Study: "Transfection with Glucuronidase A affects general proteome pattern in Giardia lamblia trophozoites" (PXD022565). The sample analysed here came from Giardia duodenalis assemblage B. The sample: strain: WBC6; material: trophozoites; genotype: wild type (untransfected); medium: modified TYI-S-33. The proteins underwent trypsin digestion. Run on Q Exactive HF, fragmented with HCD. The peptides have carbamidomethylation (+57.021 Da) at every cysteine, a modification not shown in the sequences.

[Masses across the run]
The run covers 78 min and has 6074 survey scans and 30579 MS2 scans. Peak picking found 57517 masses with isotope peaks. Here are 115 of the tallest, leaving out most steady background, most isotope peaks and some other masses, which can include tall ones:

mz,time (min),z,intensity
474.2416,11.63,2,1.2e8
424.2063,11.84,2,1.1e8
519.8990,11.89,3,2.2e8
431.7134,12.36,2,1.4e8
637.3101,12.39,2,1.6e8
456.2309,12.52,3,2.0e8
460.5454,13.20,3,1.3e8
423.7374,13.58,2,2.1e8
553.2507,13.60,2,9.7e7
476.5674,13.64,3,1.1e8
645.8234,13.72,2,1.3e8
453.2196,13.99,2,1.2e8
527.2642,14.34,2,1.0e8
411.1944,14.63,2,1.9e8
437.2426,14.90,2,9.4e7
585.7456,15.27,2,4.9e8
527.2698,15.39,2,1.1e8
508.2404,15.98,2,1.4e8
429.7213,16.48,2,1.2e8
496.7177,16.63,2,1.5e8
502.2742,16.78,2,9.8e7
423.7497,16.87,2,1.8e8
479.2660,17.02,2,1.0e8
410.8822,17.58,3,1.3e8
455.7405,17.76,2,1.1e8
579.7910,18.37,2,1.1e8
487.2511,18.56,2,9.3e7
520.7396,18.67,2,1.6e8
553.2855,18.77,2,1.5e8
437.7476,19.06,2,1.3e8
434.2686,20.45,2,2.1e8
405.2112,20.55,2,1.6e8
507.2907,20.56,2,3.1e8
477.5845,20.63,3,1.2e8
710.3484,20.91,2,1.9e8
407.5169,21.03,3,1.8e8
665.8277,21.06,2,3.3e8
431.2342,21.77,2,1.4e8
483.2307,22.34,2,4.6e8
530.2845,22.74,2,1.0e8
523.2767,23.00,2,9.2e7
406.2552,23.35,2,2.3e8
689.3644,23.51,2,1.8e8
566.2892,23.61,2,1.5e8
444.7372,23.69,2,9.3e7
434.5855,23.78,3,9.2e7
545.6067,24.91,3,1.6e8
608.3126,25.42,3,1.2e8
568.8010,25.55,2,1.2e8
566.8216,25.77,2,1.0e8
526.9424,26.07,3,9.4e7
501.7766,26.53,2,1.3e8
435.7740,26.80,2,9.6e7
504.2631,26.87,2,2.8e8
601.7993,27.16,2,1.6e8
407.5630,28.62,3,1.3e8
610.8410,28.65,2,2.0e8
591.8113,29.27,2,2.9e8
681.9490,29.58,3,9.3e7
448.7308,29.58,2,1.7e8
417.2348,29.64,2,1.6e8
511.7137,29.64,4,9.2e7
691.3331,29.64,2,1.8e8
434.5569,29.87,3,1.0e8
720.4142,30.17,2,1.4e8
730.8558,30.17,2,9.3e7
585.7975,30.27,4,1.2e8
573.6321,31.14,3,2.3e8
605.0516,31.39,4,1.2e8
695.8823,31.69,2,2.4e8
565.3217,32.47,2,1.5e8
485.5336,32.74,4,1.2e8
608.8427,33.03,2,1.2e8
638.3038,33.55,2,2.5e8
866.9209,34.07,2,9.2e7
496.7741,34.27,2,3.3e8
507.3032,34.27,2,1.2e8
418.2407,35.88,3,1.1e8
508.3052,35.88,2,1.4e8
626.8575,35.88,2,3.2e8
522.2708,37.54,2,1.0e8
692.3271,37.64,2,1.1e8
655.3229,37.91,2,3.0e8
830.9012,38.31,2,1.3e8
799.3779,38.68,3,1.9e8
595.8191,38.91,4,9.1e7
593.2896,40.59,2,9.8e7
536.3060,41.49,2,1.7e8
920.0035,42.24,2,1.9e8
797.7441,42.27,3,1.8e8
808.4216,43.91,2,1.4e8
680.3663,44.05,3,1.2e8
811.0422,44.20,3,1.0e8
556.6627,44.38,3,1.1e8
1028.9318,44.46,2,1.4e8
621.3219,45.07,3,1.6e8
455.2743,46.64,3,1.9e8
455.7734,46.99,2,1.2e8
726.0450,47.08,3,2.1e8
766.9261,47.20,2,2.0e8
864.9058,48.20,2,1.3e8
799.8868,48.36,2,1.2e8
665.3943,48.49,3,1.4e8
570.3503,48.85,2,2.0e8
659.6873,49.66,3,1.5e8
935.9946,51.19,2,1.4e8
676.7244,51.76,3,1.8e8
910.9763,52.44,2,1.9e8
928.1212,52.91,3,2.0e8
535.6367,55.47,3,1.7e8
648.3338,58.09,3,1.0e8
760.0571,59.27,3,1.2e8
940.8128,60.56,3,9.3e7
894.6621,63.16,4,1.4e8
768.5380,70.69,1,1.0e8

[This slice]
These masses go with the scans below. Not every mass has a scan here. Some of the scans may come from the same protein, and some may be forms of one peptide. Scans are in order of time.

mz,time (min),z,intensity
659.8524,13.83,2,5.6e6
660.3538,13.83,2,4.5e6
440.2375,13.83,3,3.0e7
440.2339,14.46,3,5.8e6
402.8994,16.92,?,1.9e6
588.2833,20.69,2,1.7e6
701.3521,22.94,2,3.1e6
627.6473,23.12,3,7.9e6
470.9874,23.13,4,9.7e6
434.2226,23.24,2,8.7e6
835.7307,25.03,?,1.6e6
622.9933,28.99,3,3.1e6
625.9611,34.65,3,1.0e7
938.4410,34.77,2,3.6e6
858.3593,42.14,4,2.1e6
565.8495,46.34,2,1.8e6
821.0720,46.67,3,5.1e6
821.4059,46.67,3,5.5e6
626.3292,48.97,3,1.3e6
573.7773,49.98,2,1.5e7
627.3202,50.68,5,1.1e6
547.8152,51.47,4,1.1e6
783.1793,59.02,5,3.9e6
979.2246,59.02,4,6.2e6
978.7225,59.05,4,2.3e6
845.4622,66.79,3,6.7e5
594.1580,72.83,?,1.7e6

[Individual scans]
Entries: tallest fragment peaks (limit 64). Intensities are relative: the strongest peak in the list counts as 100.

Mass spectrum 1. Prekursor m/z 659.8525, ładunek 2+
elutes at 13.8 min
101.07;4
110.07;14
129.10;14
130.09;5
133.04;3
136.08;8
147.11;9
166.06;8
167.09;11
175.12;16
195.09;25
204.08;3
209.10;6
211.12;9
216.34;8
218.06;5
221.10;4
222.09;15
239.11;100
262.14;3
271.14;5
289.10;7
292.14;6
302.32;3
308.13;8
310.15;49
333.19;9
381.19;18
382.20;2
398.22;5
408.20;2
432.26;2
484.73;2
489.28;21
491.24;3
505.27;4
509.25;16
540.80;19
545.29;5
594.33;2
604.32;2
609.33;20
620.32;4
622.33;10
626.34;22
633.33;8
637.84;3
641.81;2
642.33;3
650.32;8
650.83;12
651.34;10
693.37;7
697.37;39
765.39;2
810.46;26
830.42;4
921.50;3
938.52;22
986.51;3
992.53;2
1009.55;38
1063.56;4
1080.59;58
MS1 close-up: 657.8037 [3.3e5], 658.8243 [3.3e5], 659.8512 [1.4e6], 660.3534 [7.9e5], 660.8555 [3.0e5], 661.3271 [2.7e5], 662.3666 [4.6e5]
Fragment assignments: y1+ (175.12); y3+ (333.19); y4+ (432.26); y5+ (489.28); y6+ (626.34); y7+ (697.37); y8+ (810.46); y9+ (938.52); y10+ (1009.55); y10++ (505.27); y11+ (1080.59); y11++ (540.80); y12++ (609.33); b2+ (239.11); b3+ (310.15); b4+ (381.19); b5+ (509.25); b6+ (622.33); b7+ (693.37); b8+ (830.42); b10+ (986.51); y10-NH3+ (992.53); y11-NH3+ (1063.56); b2-H2O+ (221.10); b3-H2O+ (292.14); b5-H2O+ (491.24); b6-H2O+ (604.32); a2+ (211.12); a6+ (594.33); p-NH3++ (651.34); int(HG-CO) (167.09); int(HG) (195.09); int(HA) (209.10); int(AAQ) (271.14); int(HAAQ) (408.20); imm Q (101.07); imm H (110.07)
First choice: THAAQIAHGVSAR - 99%
Source protein: LSU ribosomal protein L32E (QR46_3723, A0A132NQB2)

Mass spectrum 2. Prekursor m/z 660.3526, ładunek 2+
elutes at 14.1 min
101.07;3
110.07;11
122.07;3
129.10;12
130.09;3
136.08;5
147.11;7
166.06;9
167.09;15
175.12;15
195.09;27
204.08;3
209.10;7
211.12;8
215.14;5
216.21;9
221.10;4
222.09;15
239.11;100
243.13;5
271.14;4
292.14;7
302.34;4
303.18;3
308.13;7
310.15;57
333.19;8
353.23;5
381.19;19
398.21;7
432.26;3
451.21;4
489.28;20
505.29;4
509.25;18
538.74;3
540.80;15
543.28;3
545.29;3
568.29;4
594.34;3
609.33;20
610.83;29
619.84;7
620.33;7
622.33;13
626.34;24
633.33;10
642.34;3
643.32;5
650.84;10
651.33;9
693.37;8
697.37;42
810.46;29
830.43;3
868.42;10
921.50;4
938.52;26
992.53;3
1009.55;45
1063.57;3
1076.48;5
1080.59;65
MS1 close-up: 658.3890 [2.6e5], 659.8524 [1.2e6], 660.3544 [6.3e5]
Fragment assignments: y1+ (175.12); y3+ (333.19); y4+ (432.26); y5+ (489.28); y6+ (626.34); y7+ (697.37); y8+ (810.46); y9+ (938.52); y10+ (1009.55); y10++ (505.29); y11+ (1080.59); y11++ (540.80); y12++ (609.33); b2+ (239.11); b3+ (310.15); b4+ (381.19); b5+ (509.25); b6+ (622.33); b7+ (693.37); b8+ (830.43); y9-NH3+ (921.50); y10-NH3+ (992.53); y11-NH3+ (1063.57); b2-H2O+ (221.10); b3-H2O+ (292.14); a2+ (211.12); a6+ (594.34); p-H2O++ (650.84); int(HG-CO) (167.09); int(HG) (195.09); int(HA) (209.10); int(AAQ) (271.14); imm Q (101.07); imm H (110.07)
First choice: THAAQIAHGVSAR with an M+1 precursor - 99%
Source protein: LSU ribosomal protein L32E (QR46_3723, A0A132NQB2)

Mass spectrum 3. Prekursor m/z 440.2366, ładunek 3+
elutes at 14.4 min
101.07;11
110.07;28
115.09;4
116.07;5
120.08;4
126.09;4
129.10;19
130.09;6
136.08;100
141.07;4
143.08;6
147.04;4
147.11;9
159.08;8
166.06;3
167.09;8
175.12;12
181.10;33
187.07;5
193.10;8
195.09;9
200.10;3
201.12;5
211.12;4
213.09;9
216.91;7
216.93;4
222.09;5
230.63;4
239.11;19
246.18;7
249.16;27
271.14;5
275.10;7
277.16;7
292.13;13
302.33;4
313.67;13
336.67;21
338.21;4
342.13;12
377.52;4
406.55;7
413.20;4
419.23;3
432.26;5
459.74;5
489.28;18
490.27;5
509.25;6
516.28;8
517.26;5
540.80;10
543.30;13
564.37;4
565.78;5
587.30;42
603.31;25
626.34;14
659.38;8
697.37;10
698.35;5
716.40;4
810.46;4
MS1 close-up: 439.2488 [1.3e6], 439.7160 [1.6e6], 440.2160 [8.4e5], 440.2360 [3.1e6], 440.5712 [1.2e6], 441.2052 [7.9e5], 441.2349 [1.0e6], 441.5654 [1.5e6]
The same neutral mass as scan 1, in a different charge state. The peaks in common include scan 1's b5+, y1+, y4+, y5+, y6+, y7+, y8+ and y11++.
Fragment assignments: y1+ (175.12); y4+ (432.26); y5+ (489.28); y6+ (626.34); y6++ (313.67); y7+ (697.37); y8+ (810.46); y11++ (540.80); y12+++ (406.55); b2+ (239.11); b5+ (509.25); a2+ (211.12); int(AAQ) (271.14); imm Q (101.07); imm H (110.07)
First choice: THAAQIAHGVSAR - 99%
Source protein: LSU ribosomal protein L32E (QR46_3723, A0A132NQB2)

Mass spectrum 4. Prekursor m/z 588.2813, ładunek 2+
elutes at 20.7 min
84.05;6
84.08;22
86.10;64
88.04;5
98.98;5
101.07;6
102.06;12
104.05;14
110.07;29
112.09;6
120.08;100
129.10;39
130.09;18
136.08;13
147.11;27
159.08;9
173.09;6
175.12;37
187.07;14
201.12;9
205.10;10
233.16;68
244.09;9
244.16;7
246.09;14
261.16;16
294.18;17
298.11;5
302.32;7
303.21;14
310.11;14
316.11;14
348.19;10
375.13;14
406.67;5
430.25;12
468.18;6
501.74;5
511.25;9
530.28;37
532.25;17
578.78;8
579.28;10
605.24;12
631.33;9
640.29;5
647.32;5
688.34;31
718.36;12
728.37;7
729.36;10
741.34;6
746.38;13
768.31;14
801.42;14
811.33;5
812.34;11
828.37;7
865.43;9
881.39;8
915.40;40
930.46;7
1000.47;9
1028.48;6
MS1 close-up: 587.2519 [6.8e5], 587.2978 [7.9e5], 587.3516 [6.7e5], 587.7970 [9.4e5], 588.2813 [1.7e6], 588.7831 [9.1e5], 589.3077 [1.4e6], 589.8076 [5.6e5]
Fragment assignments: y1+ (147.11); y4+ (511.25); y5+ (640.29); y6+ (741.34); y8+ (915.40); y9+ (1028.48); b2+ (261.16); b3+ (348.19); b7+ (828.37); y1-H2O+ (129.10); y1-NH3+ (130.09); y7-NH3+ (811.33); a2+ (233.16); p-H2O++ (579.28); int(LS) (201.12); imm E-H2O (84.05); imm K-NH3 (84.08); imm L/I (86.10); imm E (102.06); imm F (120.08); imm Y (136.08)
First choice: FLSSTEYNSK - 99%

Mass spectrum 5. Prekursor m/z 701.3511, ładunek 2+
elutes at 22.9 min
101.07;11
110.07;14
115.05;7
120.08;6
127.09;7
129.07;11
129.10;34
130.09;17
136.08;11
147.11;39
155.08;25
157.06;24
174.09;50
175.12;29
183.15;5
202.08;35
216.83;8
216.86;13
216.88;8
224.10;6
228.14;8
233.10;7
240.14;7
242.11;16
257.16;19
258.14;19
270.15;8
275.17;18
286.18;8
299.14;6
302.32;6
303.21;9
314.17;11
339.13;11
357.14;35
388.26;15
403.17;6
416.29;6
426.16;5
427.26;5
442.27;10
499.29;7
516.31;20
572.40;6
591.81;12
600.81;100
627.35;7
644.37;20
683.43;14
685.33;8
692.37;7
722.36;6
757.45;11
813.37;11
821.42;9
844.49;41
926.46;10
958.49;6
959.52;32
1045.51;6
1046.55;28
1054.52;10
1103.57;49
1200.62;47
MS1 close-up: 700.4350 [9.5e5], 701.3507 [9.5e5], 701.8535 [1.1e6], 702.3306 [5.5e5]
Fragment assignments: y1+ (147.11); y2+ (275.17); y3+ (388.26); y4+ (516.31); y5+ (644.37); y6+ (757.45); y7+ (844.49); y8+ (959.52); y9+ (1046.55); y10+ (1103.57); y11+ (1200.62); y11++ (600.81); b2+ (202.08); b3+ (299.14); y1-H2O+ (129.10); y1-NH3+ (130.09); y2-H2O+ (257.16); y2-NH3+ (258.14); y11-H2O++ (591.81); b4-NH3+ (339.13); b5-NH3+ (426.16); a2+ (174.09); int(PG-CO) (127.09); int(PG) (155.08); int(SPG-H2O) (224.10); int(SPG) (242.11); int(PGSD) (357.14); imm Q (101.07)
First choice: NSPGSDSLQQLQK - 99%

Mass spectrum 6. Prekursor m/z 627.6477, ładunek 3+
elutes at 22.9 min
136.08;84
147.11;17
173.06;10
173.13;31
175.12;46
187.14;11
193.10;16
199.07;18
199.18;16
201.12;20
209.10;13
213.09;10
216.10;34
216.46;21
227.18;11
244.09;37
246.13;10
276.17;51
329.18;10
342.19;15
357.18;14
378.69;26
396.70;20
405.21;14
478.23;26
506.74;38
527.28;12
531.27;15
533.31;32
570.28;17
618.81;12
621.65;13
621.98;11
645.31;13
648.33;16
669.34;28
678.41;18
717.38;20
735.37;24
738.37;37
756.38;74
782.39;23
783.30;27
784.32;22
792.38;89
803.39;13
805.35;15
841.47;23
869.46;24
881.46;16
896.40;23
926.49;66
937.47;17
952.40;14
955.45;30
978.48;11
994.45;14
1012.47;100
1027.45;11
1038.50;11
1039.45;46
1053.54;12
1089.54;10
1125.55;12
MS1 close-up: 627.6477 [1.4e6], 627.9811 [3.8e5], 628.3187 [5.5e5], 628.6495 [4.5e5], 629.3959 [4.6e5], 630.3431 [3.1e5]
Fragment assignments: y1+ (175.12); y2+ (276.17); y3+ (405.21); y4+ (533.31); y5+ (648.33); y6+ (735.37); y7+ (792.38); y7++ (396.70); y8+ (955.45); y8++ (478.23); y9+ (1012.47); y9++ (506.74); y10+ (1125.55); b3+ (342.19); b5+ (570.28); b7+ (756.38); b7++ (378.69); b8+ (869.46); b9+ (926.49); b10+ (1089.54); b15++ (803.39); y9-H2O+ (994.45); b7-H2O+ (738.37); a8+ (841.47); p-NH3+++ (621.98); int(SI-CO) (173.13); int(SI) (201.12); imm Y (136.08)
First choice: GQRPMVSIGYGSDKETR - 99%
Source protein: LSU ribosomal protein L32E (QR46_3723, A0A132NQB2)

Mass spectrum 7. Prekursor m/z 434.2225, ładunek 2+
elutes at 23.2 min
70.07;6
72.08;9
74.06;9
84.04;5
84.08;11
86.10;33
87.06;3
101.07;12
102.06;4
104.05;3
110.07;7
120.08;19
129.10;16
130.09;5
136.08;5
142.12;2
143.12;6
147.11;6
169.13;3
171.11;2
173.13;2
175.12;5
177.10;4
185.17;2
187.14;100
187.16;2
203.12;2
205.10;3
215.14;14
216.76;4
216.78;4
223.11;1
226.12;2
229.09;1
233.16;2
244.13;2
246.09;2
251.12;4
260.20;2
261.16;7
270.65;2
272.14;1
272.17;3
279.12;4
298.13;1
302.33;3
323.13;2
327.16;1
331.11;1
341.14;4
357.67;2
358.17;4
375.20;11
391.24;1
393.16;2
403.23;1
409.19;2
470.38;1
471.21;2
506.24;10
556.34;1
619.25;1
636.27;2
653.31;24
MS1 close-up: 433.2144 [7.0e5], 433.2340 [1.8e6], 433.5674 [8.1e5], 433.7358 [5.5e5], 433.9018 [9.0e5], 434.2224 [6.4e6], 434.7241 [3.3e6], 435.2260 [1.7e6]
Fragment assignments: y1+ (147.11); y2+ (261.16); y3+ (375.20); y4+ (506.24); y5+ (653.31); y5++ (327.16); b2+ (215.14); y1-H2O+ (129.10); y1-NH3+ (130.09); y2-NH3+ (244.13); y3-NH3+ (358.17); y5-NH3+ (636.27); a1+ (74.06); a2+ (187.14); int(NN) (229.09); int(MN) (246.09); int(FM-CO) (251.12); int(FM) (279.12); int(FMN) (393.16); imm K-NH3 (84.08); imm L/I (86.10); imm N (87.06); imm M (104.05); imm F (120.08)
First choice: TLFMNNK - 99%
Source protein: LSU ribosomal protein L32E (QR46_3723, A0A132NQB2)

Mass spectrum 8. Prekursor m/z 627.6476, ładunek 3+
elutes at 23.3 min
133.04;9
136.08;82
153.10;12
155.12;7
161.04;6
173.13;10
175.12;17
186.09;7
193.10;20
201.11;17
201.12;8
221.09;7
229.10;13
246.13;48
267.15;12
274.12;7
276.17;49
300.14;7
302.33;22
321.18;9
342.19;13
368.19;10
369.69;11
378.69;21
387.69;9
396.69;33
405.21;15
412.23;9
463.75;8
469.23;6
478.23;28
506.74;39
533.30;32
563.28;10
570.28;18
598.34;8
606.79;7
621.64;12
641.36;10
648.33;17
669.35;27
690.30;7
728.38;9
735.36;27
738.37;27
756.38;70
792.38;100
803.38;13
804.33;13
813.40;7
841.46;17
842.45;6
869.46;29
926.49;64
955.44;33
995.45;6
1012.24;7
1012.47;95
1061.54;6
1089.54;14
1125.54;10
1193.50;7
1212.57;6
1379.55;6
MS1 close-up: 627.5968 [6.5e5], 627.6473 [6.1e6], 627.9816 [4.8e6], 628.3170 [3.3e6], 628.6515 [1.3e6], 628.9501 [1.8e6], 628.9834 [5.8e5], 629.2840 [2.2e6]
Same precursor as scan 6 and at about the same time. The peaks in common include that scan's y6+, y7+, y7++, y8+, y8++, y9+, y9++ and y10+.
Fragment assignments: y1+ (175.12); y2+ (276.17); y3+ (405.21); y4+ (533.30); y4++ (267.15); y5+ (648.33); y6+ (735.36); y6++ (368.19); y7+ (792.38); y7++ (396.69); y8+ (955.44); y8++ (478.23); y9+ (1012.47); y9++ (506.74); y10+ (1125.54); y10++ (563.28); y11++ (606.79); b2+ (186.09); b3+ (342.19); b5+ (570.28); b6+ (669.35); b7+ (756.38); b7++ (378.69); b8+ (869.46); b9+ (926.49); b9++ (463.75); b15++ (803.38); y7-H2O++ (387.69); y8-H2O++ (469.23); y9-NH3+ (995.45); b7-H2O+ (738.37); b7-H2O++ (369.69); a6+ (641.36); a7+ (728.38); p-H2O+++ (621.64); int(SI-CO) (173.13); int(GY-CO) (193.10); int(PM-CO) (201.11); int(SI) (201.12); int(GY) (221.09); int(PM) (229.10); imm Y (136.08)
First choice: GQRPMVSIGYGSDKETR - 99%
Source protein: LSU ribosomal protein L32E (QR46_3723, A0A132NQB2)

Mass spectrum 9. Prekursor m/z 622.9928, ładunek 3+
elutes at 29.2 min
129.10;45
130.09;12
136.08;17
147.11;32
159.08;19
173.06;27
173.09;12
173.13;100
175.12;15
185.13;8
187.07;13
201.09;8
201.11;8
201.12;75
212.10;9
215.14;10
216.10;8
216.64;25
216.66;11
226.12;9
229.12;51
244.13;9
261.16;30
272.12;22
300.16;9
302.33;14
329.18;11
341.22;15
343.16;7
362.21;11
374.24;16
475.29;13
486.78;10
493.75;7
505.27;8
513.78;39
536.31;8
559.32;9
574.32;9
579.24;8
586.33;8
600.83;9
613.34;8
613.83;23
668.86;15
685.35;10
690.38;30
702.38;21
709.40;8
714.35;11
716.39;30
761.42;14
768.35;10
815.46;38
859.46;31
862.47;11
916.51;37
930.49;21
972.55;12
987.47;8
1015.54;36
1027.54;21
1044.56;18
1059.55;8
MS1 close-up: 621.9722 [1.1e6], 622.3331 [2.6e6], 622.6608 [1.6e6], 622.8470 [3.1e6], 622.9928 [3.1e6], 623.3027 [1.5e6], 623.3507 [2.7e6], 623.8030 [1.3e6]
Fragment assignments: y1+ (147.11); y2+ (261.16); y3+ (362.21); y4+ (475.29); y6+ (690.38); y7+ (761.42); y8+ (862.47); y1-H2O+ (129.10); y1-NH3+ (130.09); y2-NH3+ (244.13); y3-NH3++ (173.09); y5-NH3+ (586.33); b7-NH3+ (709.40); b9-NH3+ (987.47); b9-H2O++ (493.75); imm Y (136.08)
First choice: QAILKGDYDTASQLTNK with an M+1 precursor - 85% or anything else - 15%

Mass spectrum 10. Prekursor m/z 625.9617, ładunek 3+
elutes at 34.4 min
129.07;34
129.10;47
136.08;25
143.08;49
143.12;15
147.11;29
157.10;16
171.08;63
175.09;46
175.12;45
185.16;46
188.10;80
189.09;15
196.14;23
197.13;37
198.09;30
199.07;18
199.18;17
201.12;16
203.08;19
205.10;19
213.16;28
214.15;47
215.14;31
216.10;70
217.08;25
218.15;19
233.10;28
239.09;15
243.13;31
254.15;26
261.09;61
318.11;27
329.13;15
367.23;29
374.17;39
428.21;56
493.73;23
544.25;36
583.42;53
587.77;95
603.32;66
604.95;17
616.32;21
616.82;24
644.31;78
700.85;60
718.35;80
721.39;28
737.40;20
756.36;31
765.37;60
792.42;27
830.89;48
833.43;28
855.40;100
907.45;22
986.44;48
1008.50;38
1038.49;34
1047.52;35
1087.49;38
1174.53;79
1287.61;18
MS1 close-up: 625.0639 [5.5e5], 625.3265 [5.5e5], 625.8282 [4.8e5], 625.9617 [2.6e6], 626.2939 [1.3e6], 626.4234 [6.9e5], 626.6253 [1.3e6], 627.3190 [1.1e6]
Fragment assignments: y1+ (175.12); y5+ (603.32); y6+ (718.35); y7+ (855.40); y7++ (428.21); y8+ (986.44); y8++ (493.73); y9+ (1087.49); y9++ (544.25); y10+ (1174.53); y10++ (587.77); y11+ (1287.61); y11++ (644.31); y12++ (700.85); y13++ (765.37); y14++ (830.89); b2+ (216.10); y13-H2O++ (756.36); b2-H2O+ (198.09); b2-NH3+ (199.07); b3-H2O+ (329.13); a2+ (188.10); int(ST-H2O) (171.08); int(ST) (189.09); int(LS) (201.12); int(TM-CO) (205.10); int(EL-CO) (215.14); int(TM) (233.10); int(EL) (243.13); int(ME) (261.09); int(MEL) (374.17)
First choice: NTMELLSTMHDSNQVR - 99%

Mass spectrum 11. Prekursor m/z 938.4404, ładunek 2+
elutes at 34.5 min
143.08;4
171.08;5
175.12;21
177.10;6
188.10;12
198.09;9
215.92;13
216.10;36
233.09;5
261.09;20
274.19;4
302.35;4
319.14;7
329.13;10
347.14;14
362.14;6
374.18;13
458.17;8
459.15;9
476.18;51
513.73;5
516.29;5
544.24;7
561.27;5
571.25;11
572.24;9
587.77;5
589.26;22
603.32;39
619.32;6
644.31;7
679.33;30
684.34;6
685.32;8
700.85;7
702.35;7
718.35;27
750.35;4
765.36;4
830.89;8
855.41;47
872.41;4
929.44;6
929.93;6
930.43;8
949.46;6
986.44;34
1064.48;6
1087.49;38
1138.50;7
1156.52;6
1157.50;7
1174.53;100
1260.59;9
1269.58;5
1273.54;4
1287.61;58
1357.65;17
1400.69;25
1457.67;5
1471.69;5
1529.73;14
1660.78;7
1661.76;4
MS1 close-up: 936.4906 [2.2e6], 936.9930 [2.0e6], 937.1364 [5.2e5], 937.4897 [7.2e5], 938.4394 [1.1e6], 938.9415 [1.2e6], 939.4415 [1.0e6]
The same neutral mass as scan 10, at another charge and at about the same time. The peaks in common include scan 10's y8+, y9+, y10+, y10++, y11+, y11++, y12++ and y14++.
Fragment assignments: y1+ (175.12); y2+ (274.19); y4+ (516.29); y5+ (603.32); y6+ (718.35); y7+ (855.41); y8+ (986.44); y9+ (1087.49); y10+ (1174.53); y10++ (587.77); y11+ (1287.61); y11++ (644.31); y12+ (1400.69); y12++ (700.85); y13+ (1529.73); y14+ (1660.78); y14++ (830.89); b2+ (216.10); b3+ (347.14); b4+ (476.18); b5+ (589.26); b6+ (702.35); b11+ (1273.54); y10-H2O+ (1156.52); y10-NH3+ (1157.50); b2-H2O+ (198.09); b3-H2O+ (329.13); b4-H2O+ (458.17); b4-NH3+ (459.15); b5-H2O+ (571.25); b5-NH3+ (572.24); b6-H2O+ (684.34); b6-NH3+ (685.32); a2+ (188.10); a3+ (319.14); a5+ (561.27); p-NH3++ (929.93); int(TM) (233.09); int(ME) (261.09); int(TME) (362.14); int(MEL) (374.18); p-NH3++ M+1 (930.43)
First choice: NTMELLSTMHDSNQVR - 99%

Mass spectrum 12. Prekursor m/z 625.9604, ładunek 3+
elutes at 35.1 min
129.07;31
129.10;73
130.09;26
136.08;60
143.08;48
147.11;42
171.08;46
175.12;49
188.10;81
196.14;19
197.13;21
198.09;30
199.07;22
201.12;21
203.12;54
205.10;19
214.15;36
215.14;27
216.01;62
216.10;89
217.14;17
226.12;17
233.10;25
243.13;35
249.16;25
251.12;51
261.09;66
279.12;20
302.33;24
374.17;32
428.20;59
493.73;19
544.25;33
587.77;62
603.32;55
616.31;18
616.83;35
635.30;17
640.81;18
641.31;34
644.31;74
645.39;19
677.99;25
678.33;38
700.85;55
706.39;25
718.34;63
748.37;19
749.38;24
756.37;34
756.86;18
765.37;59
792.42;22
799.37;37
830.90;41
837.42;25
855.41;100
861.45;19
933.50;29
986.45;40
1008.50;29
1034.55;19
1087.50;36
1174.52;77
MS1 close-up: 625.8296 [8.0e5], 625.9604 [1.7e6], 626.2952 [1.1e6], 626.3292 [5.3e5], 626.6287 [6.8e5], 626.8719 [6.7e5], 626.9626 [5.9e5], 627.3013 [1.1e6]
Same precursor as scan 10. The peaks in common include scan 10's y9+, y9++, y10+, y10++, y11++, y12++, y13++ and y14++.
Fragment assignments: y1+ (175.12); y5+ (603.32); y6+ (718.34); y7+ (855.41); y7++ (428.20); y8+ (986.45); y8++ (493.73); y9+ (1087.50); y9++ (544.25); y10+ (1174.52); y10++ (587.77); y11++ (644.31); y12++ (700.85); y13++ (765.37); y14++ (830.90); b2+ (216.10); y11-H2O++ (635.30); y13-H2O++ (756.37); y13-NH3++ (756.86); b2-H2O+ (198.09); b2-NH3+ (199.07); a2+ (188.10); int(LS) (201.12); int(TM-CO) (205.10); int(EL-CO) (215.14); int(TM) (233.10); int(EL) (243.13); int(ME) (261.09); int(MEL) (374.17)
First choice: NTMELLSTMHDSNQVR - 99%

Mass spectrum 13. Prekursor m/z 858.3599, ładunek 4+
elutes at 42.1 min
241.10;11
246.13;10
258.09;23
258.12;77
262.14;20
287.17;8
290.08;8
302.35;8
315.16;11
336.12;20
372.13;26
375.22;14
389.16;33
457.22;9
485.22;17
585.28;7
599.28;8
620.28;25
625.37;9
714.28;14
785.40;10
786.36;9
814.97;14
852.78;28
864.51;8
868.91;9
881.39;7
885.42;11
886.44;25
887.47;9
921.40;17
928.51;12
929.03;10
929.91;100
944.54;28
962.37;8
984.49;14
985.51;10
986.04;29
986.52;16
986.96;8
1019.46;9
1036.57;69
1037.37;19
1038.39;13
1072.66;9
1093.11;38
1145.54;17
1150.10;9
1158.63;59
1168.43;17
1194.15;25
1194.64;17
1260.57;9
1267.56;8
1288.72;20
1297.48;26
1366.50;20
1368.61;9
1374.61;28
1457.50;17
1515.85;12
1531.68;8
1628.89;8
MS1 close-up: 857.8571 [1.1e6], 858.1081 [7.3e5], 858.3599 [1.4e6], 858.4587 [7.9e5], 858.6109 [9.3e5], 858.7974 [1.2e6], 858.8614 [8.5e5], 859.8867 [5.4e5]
Fragment assignments: y2+ (262.14); y3+ (375.22); y6+ (785.40); y7+ (886.44); y8+ (985.51); y9+ (1145.54); y10+ (1260.57); y11+ (1374.61); y14++ (881.39); y15++ (929.91); y15+++ (620.28); b3+ (336.12); b10+ (1168.43); b11+ (1297.48); b12+ (1457.50); y15-NH3++ (921.40); b16-H2O++ (962.37); int(PCN) (372.13); int(LPCN) (485.22); int(PCNIND) (714.28); y8+ M+1 (986.52)
First choice: DGYYANHDTMECLPCNINDCVTCHLIDK with an M+2 precursor - 99%

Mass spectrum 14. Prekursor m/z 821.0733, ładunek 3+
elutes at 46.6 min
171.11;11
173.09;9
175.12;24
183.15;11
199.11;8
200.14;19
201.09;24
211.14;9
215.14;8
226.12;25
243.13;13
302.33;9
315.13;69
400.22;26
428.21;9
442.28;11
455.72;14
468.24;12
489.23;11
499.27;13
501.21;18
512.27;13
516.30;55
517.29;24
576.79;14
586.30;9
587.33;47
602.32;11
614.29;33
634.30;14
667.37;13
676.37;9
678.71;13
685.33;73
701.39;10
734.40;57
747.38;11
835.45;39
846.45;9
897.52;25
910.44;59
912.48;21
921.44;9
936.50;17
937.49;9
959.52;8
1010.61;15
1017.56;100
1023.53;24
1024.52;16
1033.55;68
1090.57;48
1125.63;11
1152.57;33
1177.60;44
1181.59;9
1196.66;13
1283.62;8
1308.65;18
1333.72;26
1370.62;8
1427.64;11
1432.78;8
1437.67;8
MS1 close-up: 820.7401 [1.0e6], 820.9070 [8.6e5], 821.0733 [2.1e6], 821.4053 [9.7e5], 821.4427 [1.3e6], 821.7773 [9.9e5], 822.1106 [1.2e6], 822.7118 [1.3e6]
Fragment assignments: y1+ (175.12); y4+ (516.30); y5+ (587.33); y6+ (734.40); y7+ (835.45); y8+ (936.50); y9+ (1033.55); y10+ (1090.57); y11+ (1177.60); y12+ (1308.65); b4+ (501.21); b5+ (614.29); b6+ (685.33); b8+ (910.44); b8++ (455.72); b9+ (1023.53); b9++ (512.27); b10+ (1152.57); b10++ (576.79); b11+ (1283.62); y4-NH3+ (499.27); a5+ (586.30); int(PT-CO) (171.11); int(PT) (199.11); int(IE-CO) (215.14); int(PQ) (226.12); int(IE) (243.13); int(PQIE) (468.24)
First choice: AYEHIAPQIEMSGPTTFAPMIR with an M+1 precursor - 99%

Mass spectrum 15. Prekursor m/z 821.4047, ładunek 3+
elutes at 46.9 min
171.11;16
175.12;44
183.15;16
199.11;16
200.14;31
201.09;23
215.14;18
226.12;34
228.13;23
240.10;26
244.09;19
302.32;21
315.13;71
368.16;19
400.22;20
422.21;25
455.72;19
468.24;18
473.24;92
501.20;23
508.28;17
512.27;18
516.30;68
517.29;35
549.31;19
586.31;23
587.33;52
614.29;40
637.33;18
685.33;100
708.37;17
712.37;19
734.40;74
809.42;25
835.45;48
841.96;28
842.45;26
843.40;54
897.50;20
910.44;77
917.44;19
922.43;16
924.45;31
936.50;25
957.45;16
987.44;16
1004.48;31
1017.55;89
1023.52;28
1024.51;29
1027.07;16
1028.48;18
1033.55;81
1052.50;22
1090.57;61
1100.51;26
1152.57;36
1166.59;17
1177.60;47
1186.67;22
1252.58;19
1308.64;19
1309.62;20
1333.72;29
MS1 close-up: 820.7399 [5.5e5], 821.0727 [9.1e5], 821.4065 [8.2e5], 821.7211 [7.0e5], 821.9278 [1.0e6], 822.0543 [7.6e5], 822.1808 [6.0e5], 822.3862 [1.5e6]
Fragment assignments: y1+ (175.12); y4+ (516.30); y5+ (587.33); y6+ (734.40); y7+ (835.45); y8+ (936.50); y9+ (1033.55); y10+ (1090.57); y11+ (1177.60); y12+ (1308.64); b4+ (501.20); b5+ (614.29); b6+ (685.33); b8+ (910.44); b8++ (455.72); b9+ (1023.52); b9++ (512.27); b10+ (1152.57); int(PT-CO) (171.11); int(PT) (199.11); int(PQ) (226.12); int(PQIE) (468.24)
First choice: AYEHIAPQIEMSGPTTFAPMIR with an M+2 precursor - 99%

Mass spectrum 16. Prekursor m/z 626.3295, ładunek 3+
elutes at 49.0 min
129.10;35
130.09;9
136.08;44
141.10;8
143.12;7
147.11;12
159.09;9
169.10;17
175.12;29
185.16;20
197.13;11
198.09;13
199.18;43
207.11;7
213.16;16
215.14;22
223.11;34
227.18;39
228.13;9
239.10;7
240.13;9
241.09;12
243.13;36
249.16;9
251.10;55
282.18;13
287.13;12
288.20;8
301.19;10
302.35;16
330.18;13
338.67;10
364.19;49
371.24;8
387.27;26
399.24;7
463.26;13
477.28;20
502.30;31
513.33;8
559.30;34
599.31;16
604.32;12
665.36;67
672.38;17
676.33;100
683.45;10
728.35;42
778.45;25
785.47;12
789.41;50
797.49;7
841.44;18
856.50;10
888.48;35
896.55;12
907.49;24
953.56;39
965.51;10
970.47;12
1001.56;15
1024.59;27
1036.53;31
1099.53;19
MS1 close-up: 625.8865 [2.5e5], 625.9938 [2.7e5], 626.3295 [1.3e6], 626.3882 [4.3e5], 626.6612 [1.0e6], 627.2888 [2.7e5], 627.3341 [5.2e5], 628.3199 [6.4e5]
Fragment assignments: y1+ (175.12); y2+ (288.20); y3+ (387.27); y4+ (502.30); y5+ (665.36); y6+ (778.45); y7+ (907.49); y8+ (1036.53); b6+ (599.31); b7+ (728.35); b8+ (841.44); b9+ (970.47); b10+ (1099.53); int(SAQ) (287.13); imm Y (136.08)
First choice: KPSSAQELEEIYDVLR - 99%

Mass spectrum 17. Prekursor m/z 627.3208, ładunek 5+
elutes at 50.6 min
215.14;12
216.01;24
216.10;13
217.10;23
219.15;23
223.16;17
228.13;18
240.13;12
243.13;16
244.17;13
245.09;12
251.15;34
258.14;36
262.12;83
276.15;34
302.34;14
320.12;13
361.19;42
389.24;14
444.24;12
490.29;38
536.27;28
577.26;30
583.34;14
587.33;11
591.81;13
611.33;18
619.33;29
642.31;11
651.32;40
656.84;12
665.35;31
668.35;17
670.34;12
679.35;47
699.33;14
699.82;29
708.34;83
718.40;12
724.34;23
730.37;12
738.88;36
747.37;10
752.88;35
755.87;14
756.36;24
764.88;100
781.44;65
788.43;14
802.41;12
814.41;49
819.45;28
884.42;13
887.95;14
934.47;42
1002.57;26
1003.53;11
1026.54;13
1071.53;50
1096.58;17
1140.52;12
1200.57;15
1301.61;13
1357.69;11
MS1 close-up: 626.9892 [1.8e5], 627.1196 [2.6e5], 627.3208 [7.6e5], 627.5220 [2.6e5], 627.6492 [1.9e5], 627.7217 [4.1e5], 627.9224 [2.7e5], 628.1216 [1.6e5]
Fragment assignments: -
First choice: none found

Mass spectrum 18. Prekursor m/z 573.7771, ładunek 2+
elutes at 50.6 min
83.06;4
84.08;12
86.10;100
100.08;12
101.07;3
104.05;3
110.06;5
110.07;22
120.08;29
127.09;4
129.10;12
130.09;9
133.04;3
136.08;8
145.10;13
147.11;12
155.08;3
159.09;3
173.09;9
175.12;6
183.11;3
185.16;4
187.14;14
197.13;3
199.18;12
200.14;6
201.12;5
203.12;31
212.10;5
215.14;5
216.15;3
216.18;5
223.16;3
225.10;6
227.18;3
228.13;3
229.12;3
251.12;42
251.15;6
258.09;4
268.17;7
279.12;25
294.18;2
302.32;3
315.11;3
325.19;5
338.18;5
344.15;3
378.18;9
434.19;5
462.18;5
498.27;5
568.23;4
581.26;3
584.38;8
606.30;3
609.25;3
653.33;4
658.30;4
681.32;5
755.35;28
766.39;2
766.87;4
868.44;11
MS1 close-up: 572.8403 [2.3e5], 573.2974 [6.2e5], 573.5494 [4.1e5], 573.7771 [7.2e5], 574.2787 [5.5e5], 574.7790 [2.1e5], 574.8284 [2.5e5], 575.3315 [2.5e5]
Fragment assignments: y1+ (147.11); y2+ (294.18); y4+ (498.27); y5+ (658.30); y6+ (755.35); y6++ (378.18); y7+ (868.44); b2+ (279.12); y1-H2O+ (129.10); y1-NH3+ (130.09); a2+ (251.12); int(PC) (258.09); int(PCG) (315.11); int(PCGF) (462.18); int(PCGFF) (609.25); imm K-NH3 (84.08); imm L/I (86.10); imm M (104.05); imm F (120.08); imm C(cam) (133.04)
First choice: FMLPCGFFK - 99%
Source protein: LSU ribosomal protein L32E (QR46_3723, A0A132NQB2)

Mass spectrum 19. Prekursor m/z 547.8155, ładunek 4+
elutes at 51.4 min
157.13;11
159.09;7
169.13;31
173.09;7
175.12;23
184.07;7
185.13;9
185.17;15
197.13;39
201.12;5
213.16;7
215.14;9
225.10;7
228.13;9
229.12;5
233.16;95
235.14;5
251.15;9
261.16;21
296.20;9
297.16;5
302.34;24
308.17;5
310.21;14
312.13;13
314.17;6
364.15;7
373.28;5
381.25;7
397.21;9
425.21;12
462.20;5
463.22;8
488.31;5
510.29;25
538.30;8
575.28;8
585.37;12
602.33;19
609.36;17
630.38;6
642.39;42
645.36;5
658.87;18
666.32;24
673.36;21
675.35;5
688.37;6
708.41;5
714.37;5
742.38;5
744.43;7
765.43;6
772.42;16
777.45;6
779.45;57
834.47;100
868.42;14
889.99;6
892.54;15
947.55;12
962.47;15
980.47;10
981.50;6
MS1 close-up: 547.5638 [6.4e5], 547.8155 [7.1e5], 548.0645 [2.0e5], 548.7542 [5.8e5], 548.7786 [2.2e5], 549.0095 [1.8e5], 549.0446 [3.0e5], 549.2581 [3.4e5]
Fragment assignments: -
First choice: none found

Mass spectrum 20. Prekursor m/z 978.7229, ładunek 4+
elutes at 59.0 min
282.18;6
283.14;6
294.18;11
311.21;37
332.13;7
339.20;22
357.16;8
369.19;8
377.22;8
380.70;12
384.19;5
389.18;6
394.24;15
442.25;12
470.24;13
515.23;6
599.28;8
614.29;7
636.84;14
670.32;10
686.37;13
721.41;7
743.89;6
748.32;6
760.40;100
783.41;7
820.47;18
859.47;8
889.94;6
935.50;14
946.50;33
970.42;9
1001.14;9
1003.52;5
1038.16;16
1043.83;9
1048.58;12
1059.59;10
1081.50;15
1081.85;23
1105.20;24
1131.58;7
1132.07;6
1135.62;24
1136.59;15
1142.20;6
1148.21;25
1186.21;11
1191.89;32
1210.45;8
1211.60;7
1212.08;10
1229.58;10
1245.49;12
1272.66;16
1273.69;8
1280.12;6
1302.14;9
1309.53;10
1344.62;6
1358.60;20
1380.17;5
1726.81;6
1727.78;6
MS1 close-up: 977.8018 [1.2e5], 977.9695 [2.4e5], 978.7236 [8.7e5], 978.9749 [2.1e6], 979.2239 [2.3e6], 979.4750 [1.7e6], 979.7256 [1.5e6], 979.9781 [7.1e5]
Fragment assignments: y2+ (294.18); y6+ (721.41); y7+ (820.47); y8+ (935.50); y9+ (1048.58); y10+ (1135.62); y11+ (1272.66); y11++ (636.84); y12++ (686.37); y13++ (743.89); y15++ (889.94); y20++ (1131.58); y21++ (1211.60); y22++ (1280.12); y23++ (1344.62); y24++ (1380.17); y26+++ (1001.14); y27+++ (1043.83); y29+++ (1105.20); y30+++ (1148.21); y31+++ (1191.89); y32+++ (1229.58); b4+ (339.20); b5+ (470.24); b6+ (599.28); b7+ (670.32); b8+ (783.41); a4+ (311.21); a5+ (442.25); int(PAL) (282.18); int(MEA) (332.13)
First choice: GPALMEAIQNQAEHCGAELLYEDVHSIDVSSRPFK - 99%

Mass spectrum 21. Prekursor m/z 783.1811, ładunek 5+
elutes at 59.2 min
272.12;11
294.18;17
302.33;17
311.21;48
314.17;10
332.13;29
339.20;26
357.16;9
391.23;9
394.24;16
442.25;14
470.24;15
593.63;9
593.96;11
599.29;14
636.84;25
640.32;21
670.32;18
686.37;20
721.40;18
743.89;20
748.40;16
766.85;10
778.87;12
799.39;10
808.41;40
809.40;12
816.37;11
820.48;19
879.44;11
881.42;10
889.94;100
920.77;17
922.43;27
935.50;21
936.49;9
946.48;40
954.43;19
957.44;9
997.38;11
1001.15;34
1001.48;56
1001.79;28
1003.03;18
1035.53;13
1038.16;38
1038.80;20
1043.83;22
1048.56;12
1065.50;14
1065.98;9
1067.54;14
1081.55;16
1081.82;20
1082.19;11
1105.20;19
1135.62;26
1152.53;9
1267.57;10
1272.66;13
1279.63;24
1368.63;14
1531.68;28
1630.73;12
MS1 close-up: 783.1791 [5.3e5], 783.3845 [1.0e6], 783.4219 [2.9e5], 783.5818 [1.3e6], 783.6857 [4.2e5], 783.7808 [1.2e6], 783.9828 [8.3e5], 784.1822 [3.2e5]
The same neutral mass as scan 20, in a different charge state and at about the same time. The peaks in common include scan 20's y11+, y11++, y12++, y13++, y15++, y26+++, y27+++ and y29+++.
Fragment assignments: y2+ (294.18); y3+ (391.23); y6+ (721.40); y7+ (820.48); y8+ (935.50); y9+ (1048.56); y10+ (1135.62); y11+ (1272.66); y11++ (636.84); y12++ (686.37); y13++ (743.89); y14++ (808.41); y15++ (889.94); y15+++ (593.63); y16++ (946.48); y17++ (1003.03); y18++ (1067.54); y26+++ (1001.15); y27+++ (1043.83); y29+++ (1105.20); b4+ (339.20); b5+ (470.24); b6+ (599.29); b7+ (670.32); b18++ (954.43); y14-H2O++ (799.39); y15-NH3++ (881.42); b30-H2O++ (1630.73); a4+ (311.21); int(EAI) (314.17); int(MEA) (332.13); y15+++ M+1 (593.96)
First choice: GPALMEAIQNQAEHCGAELLYEDVHSIDVSSRPFK - 99%

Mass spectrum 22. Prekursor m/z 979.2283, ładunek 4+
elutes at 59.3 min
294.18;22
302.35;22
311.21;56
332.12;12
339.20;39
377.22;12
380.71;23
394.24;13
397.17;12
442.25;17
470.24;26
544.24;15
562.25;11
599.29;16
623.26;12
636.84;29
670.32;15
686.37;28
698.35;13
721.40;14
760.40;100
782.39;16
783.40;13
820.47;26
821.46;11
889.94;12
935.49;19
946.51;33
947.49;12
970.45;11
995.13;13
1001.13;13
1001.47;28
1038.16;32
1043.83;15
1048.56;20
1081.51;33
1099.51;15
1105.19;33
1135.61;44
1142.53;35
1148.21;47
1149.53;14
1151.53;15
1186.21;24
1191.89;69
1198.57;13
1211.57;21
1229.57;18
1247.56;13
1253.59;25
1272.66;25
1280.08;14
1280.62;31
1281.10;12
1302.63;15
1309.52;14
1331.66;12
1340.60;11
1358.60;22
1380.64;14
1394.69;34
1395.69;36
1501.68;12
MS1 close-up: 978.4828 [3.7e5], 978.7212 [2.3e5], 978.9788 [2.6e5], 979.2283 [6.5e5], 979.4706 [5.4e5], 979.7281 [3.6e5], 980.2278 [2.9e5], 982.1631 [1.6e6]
Fragment assignments: y2+ (294.18); y6+ (721.40); y7+ (820.47); y8+ (935.49); y9+ (1048.56); y10+ (1135.61); y11+ (1272.66); y11++ (636.84); y12++ (686.37); y15++ (889.94); y21++ (1211.57); y26+++ (1001.13); y27+++ (1043.83); y28+++ (1081.51); y29+++ (1105.19); y30+++ (1148.21); y31+++ (1191.89); y32+++ (1229.57); b4+ (339.20); b5+ (470.24); b6+ (599.29); b7+ (670.32); b8+ (783.40); b25-NH3++ (1380.64); a4+ (311.21); a5+ (442.25); int(MEA) (332.12); y26+++ M+1 (1001.47)
First choice: GPALMEAIQNQAEHCGAELLYEDVHSIDVSSRPFK with an M+2 precursor - 80% or GPALMEAIQN(deam)QAEHCGAELLYEDVHSIDVSSRPFK with an M+1 precursor - 15%

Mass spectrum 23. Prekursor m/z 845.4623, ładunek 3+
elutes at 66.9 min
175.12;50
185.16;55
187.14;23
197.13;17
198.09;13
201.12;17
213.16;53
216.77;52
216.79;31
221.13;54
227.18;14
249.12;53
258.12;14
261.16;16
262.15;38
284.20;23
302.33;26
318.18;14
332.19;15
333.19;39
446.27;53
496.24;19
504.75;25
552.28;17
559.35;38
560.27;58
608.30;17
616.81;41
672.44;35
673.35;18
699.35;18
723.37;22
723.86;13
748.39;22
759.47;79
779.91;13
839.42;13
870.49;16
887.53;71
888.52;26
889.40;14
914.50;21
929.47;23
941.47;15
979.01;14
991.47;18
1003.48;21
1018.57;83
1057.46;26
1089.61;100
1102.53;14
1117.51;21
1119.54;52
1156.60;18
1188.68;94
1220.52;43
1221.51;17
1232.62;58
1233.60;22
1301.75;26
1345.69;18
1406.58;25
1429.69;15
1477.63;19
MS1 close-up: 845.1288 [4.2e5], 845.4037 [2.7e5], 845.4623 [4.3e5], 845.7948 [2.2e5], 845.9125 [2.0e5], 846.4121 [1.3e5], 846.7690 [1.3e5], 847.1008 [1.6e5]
Fragment assignments: y1+ (175.12); y2+ (262.15); y3+ (333.19); y4+ (446.27); y5+ (559.35); y6+ (672.44); y7+ (759.47); y8+ (887.53); y9+ (1018.57); y10+ (1089.61); y11+ (1188.68); y12+ (1301.75); b2+ (249.12); b6+ (748.39); b8+ (991.47); b8++ (496.24); b9+ (1119.54); b9++ (560.27); b10+ (1232.62); b10++ (616.81); b11+ (1345.69); b11++ (673.35); y8-NH3+ (870.49); b10-NH3++ (608.30); b17-H2O++ (979.01); a2+ (221.13); int(IV-CO) (185.16); int(SI) (201.12); int(IV) (213.16); int(LI) (227.18); int(IVA) (284.20)
First choice: FTEKELNEQLIVAMQSIILASR with an M+1 precursor - 99%

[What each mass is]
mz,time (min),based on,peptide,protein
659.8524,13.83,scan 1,THAAQIAHGVSAR,LSU ribosomal protein L32E (A0A132NQB2)
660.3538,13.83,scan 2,THAAQIAHGVSAR with an M+1 precursor,LSU ribosomal protein L32E (A0A132NQB2)
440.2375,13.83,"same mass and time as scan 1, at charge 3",THAAQIAHGVSAR,LSU ribosomal protein L32E (A0A132NQB2)
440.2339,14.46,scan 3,THAAQIAHGVSAR,LSU ribosomal protein L32E (A0A132NQB2)
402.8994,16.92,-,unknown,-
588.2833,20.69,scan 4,FLSSTEYNSK,-
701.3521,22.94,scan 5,NSPGSDSLQQLQK,-
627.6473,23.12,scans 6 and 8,GQRPMVSIGYGSDKETR,LSU ribosomal protein L32E (A0A132NQB2)
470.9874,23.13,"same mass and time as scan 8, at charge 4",GQRPMVSIGYGSDKETR,LSU ribosomal protein L32E (A0A132NQB2)
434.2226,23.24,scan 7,TLFMNNK,LSU ribosomal protein L32E (A0A132NQB2)
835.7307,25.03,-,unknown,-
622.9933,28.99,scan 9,QAILKGDYDTASQLTNK with an M+1 precursor,-
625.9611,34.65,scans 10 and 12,NTMELLSTMHDSNQVR,-
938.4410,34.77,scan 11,NTMELLSTMHDSNQVR,-
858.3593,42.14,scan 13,DGYYANHDTMECLPCNINDCVTCHLIDK with an M+2 precursor,-
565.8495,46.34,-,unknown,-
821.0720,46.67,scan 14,AYEHIAPQIEMSGPTTFAPMIR with an M+1 precursor,-
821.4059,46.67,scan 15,AYEHIAPQIEMSGPTTFAPMIR with an M+2 precursor,-
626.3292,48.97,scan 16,KPSSAQELEEIYDVLR,-
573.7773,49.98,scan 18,FMLPCGFFK,LSU ribosomal protein L32E (A0A132NQB2)
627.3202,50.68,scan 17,unknown,-
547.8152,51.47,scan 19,unknown,-
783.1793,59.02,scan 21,GPALMEAIQNQAEHCGAELLYEDVHSIDVSSRPFK,-
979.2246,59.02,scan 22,GPALMEAIQNQAEHCGAELLYEDVHSIDVSSRPFK with an M+2 precursor (uncertain),-
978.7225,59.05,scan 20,GPALMEAIQNQAEHCGAELLYEDVHSIDVSSRPFK,-
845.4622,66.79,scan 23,FTEKELNEQLIVAMQSIILASR with an M+1 precursor,-
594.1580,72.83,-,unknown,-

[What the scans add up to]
- Scans 1, 2, 3, 6, 7, 8 and 18: 4 peptides of LSU ribosomal protein L32E (QR46_3723, A0A132NQB2). These scans cover residues 56-81 and 92-111 of its 139 residues.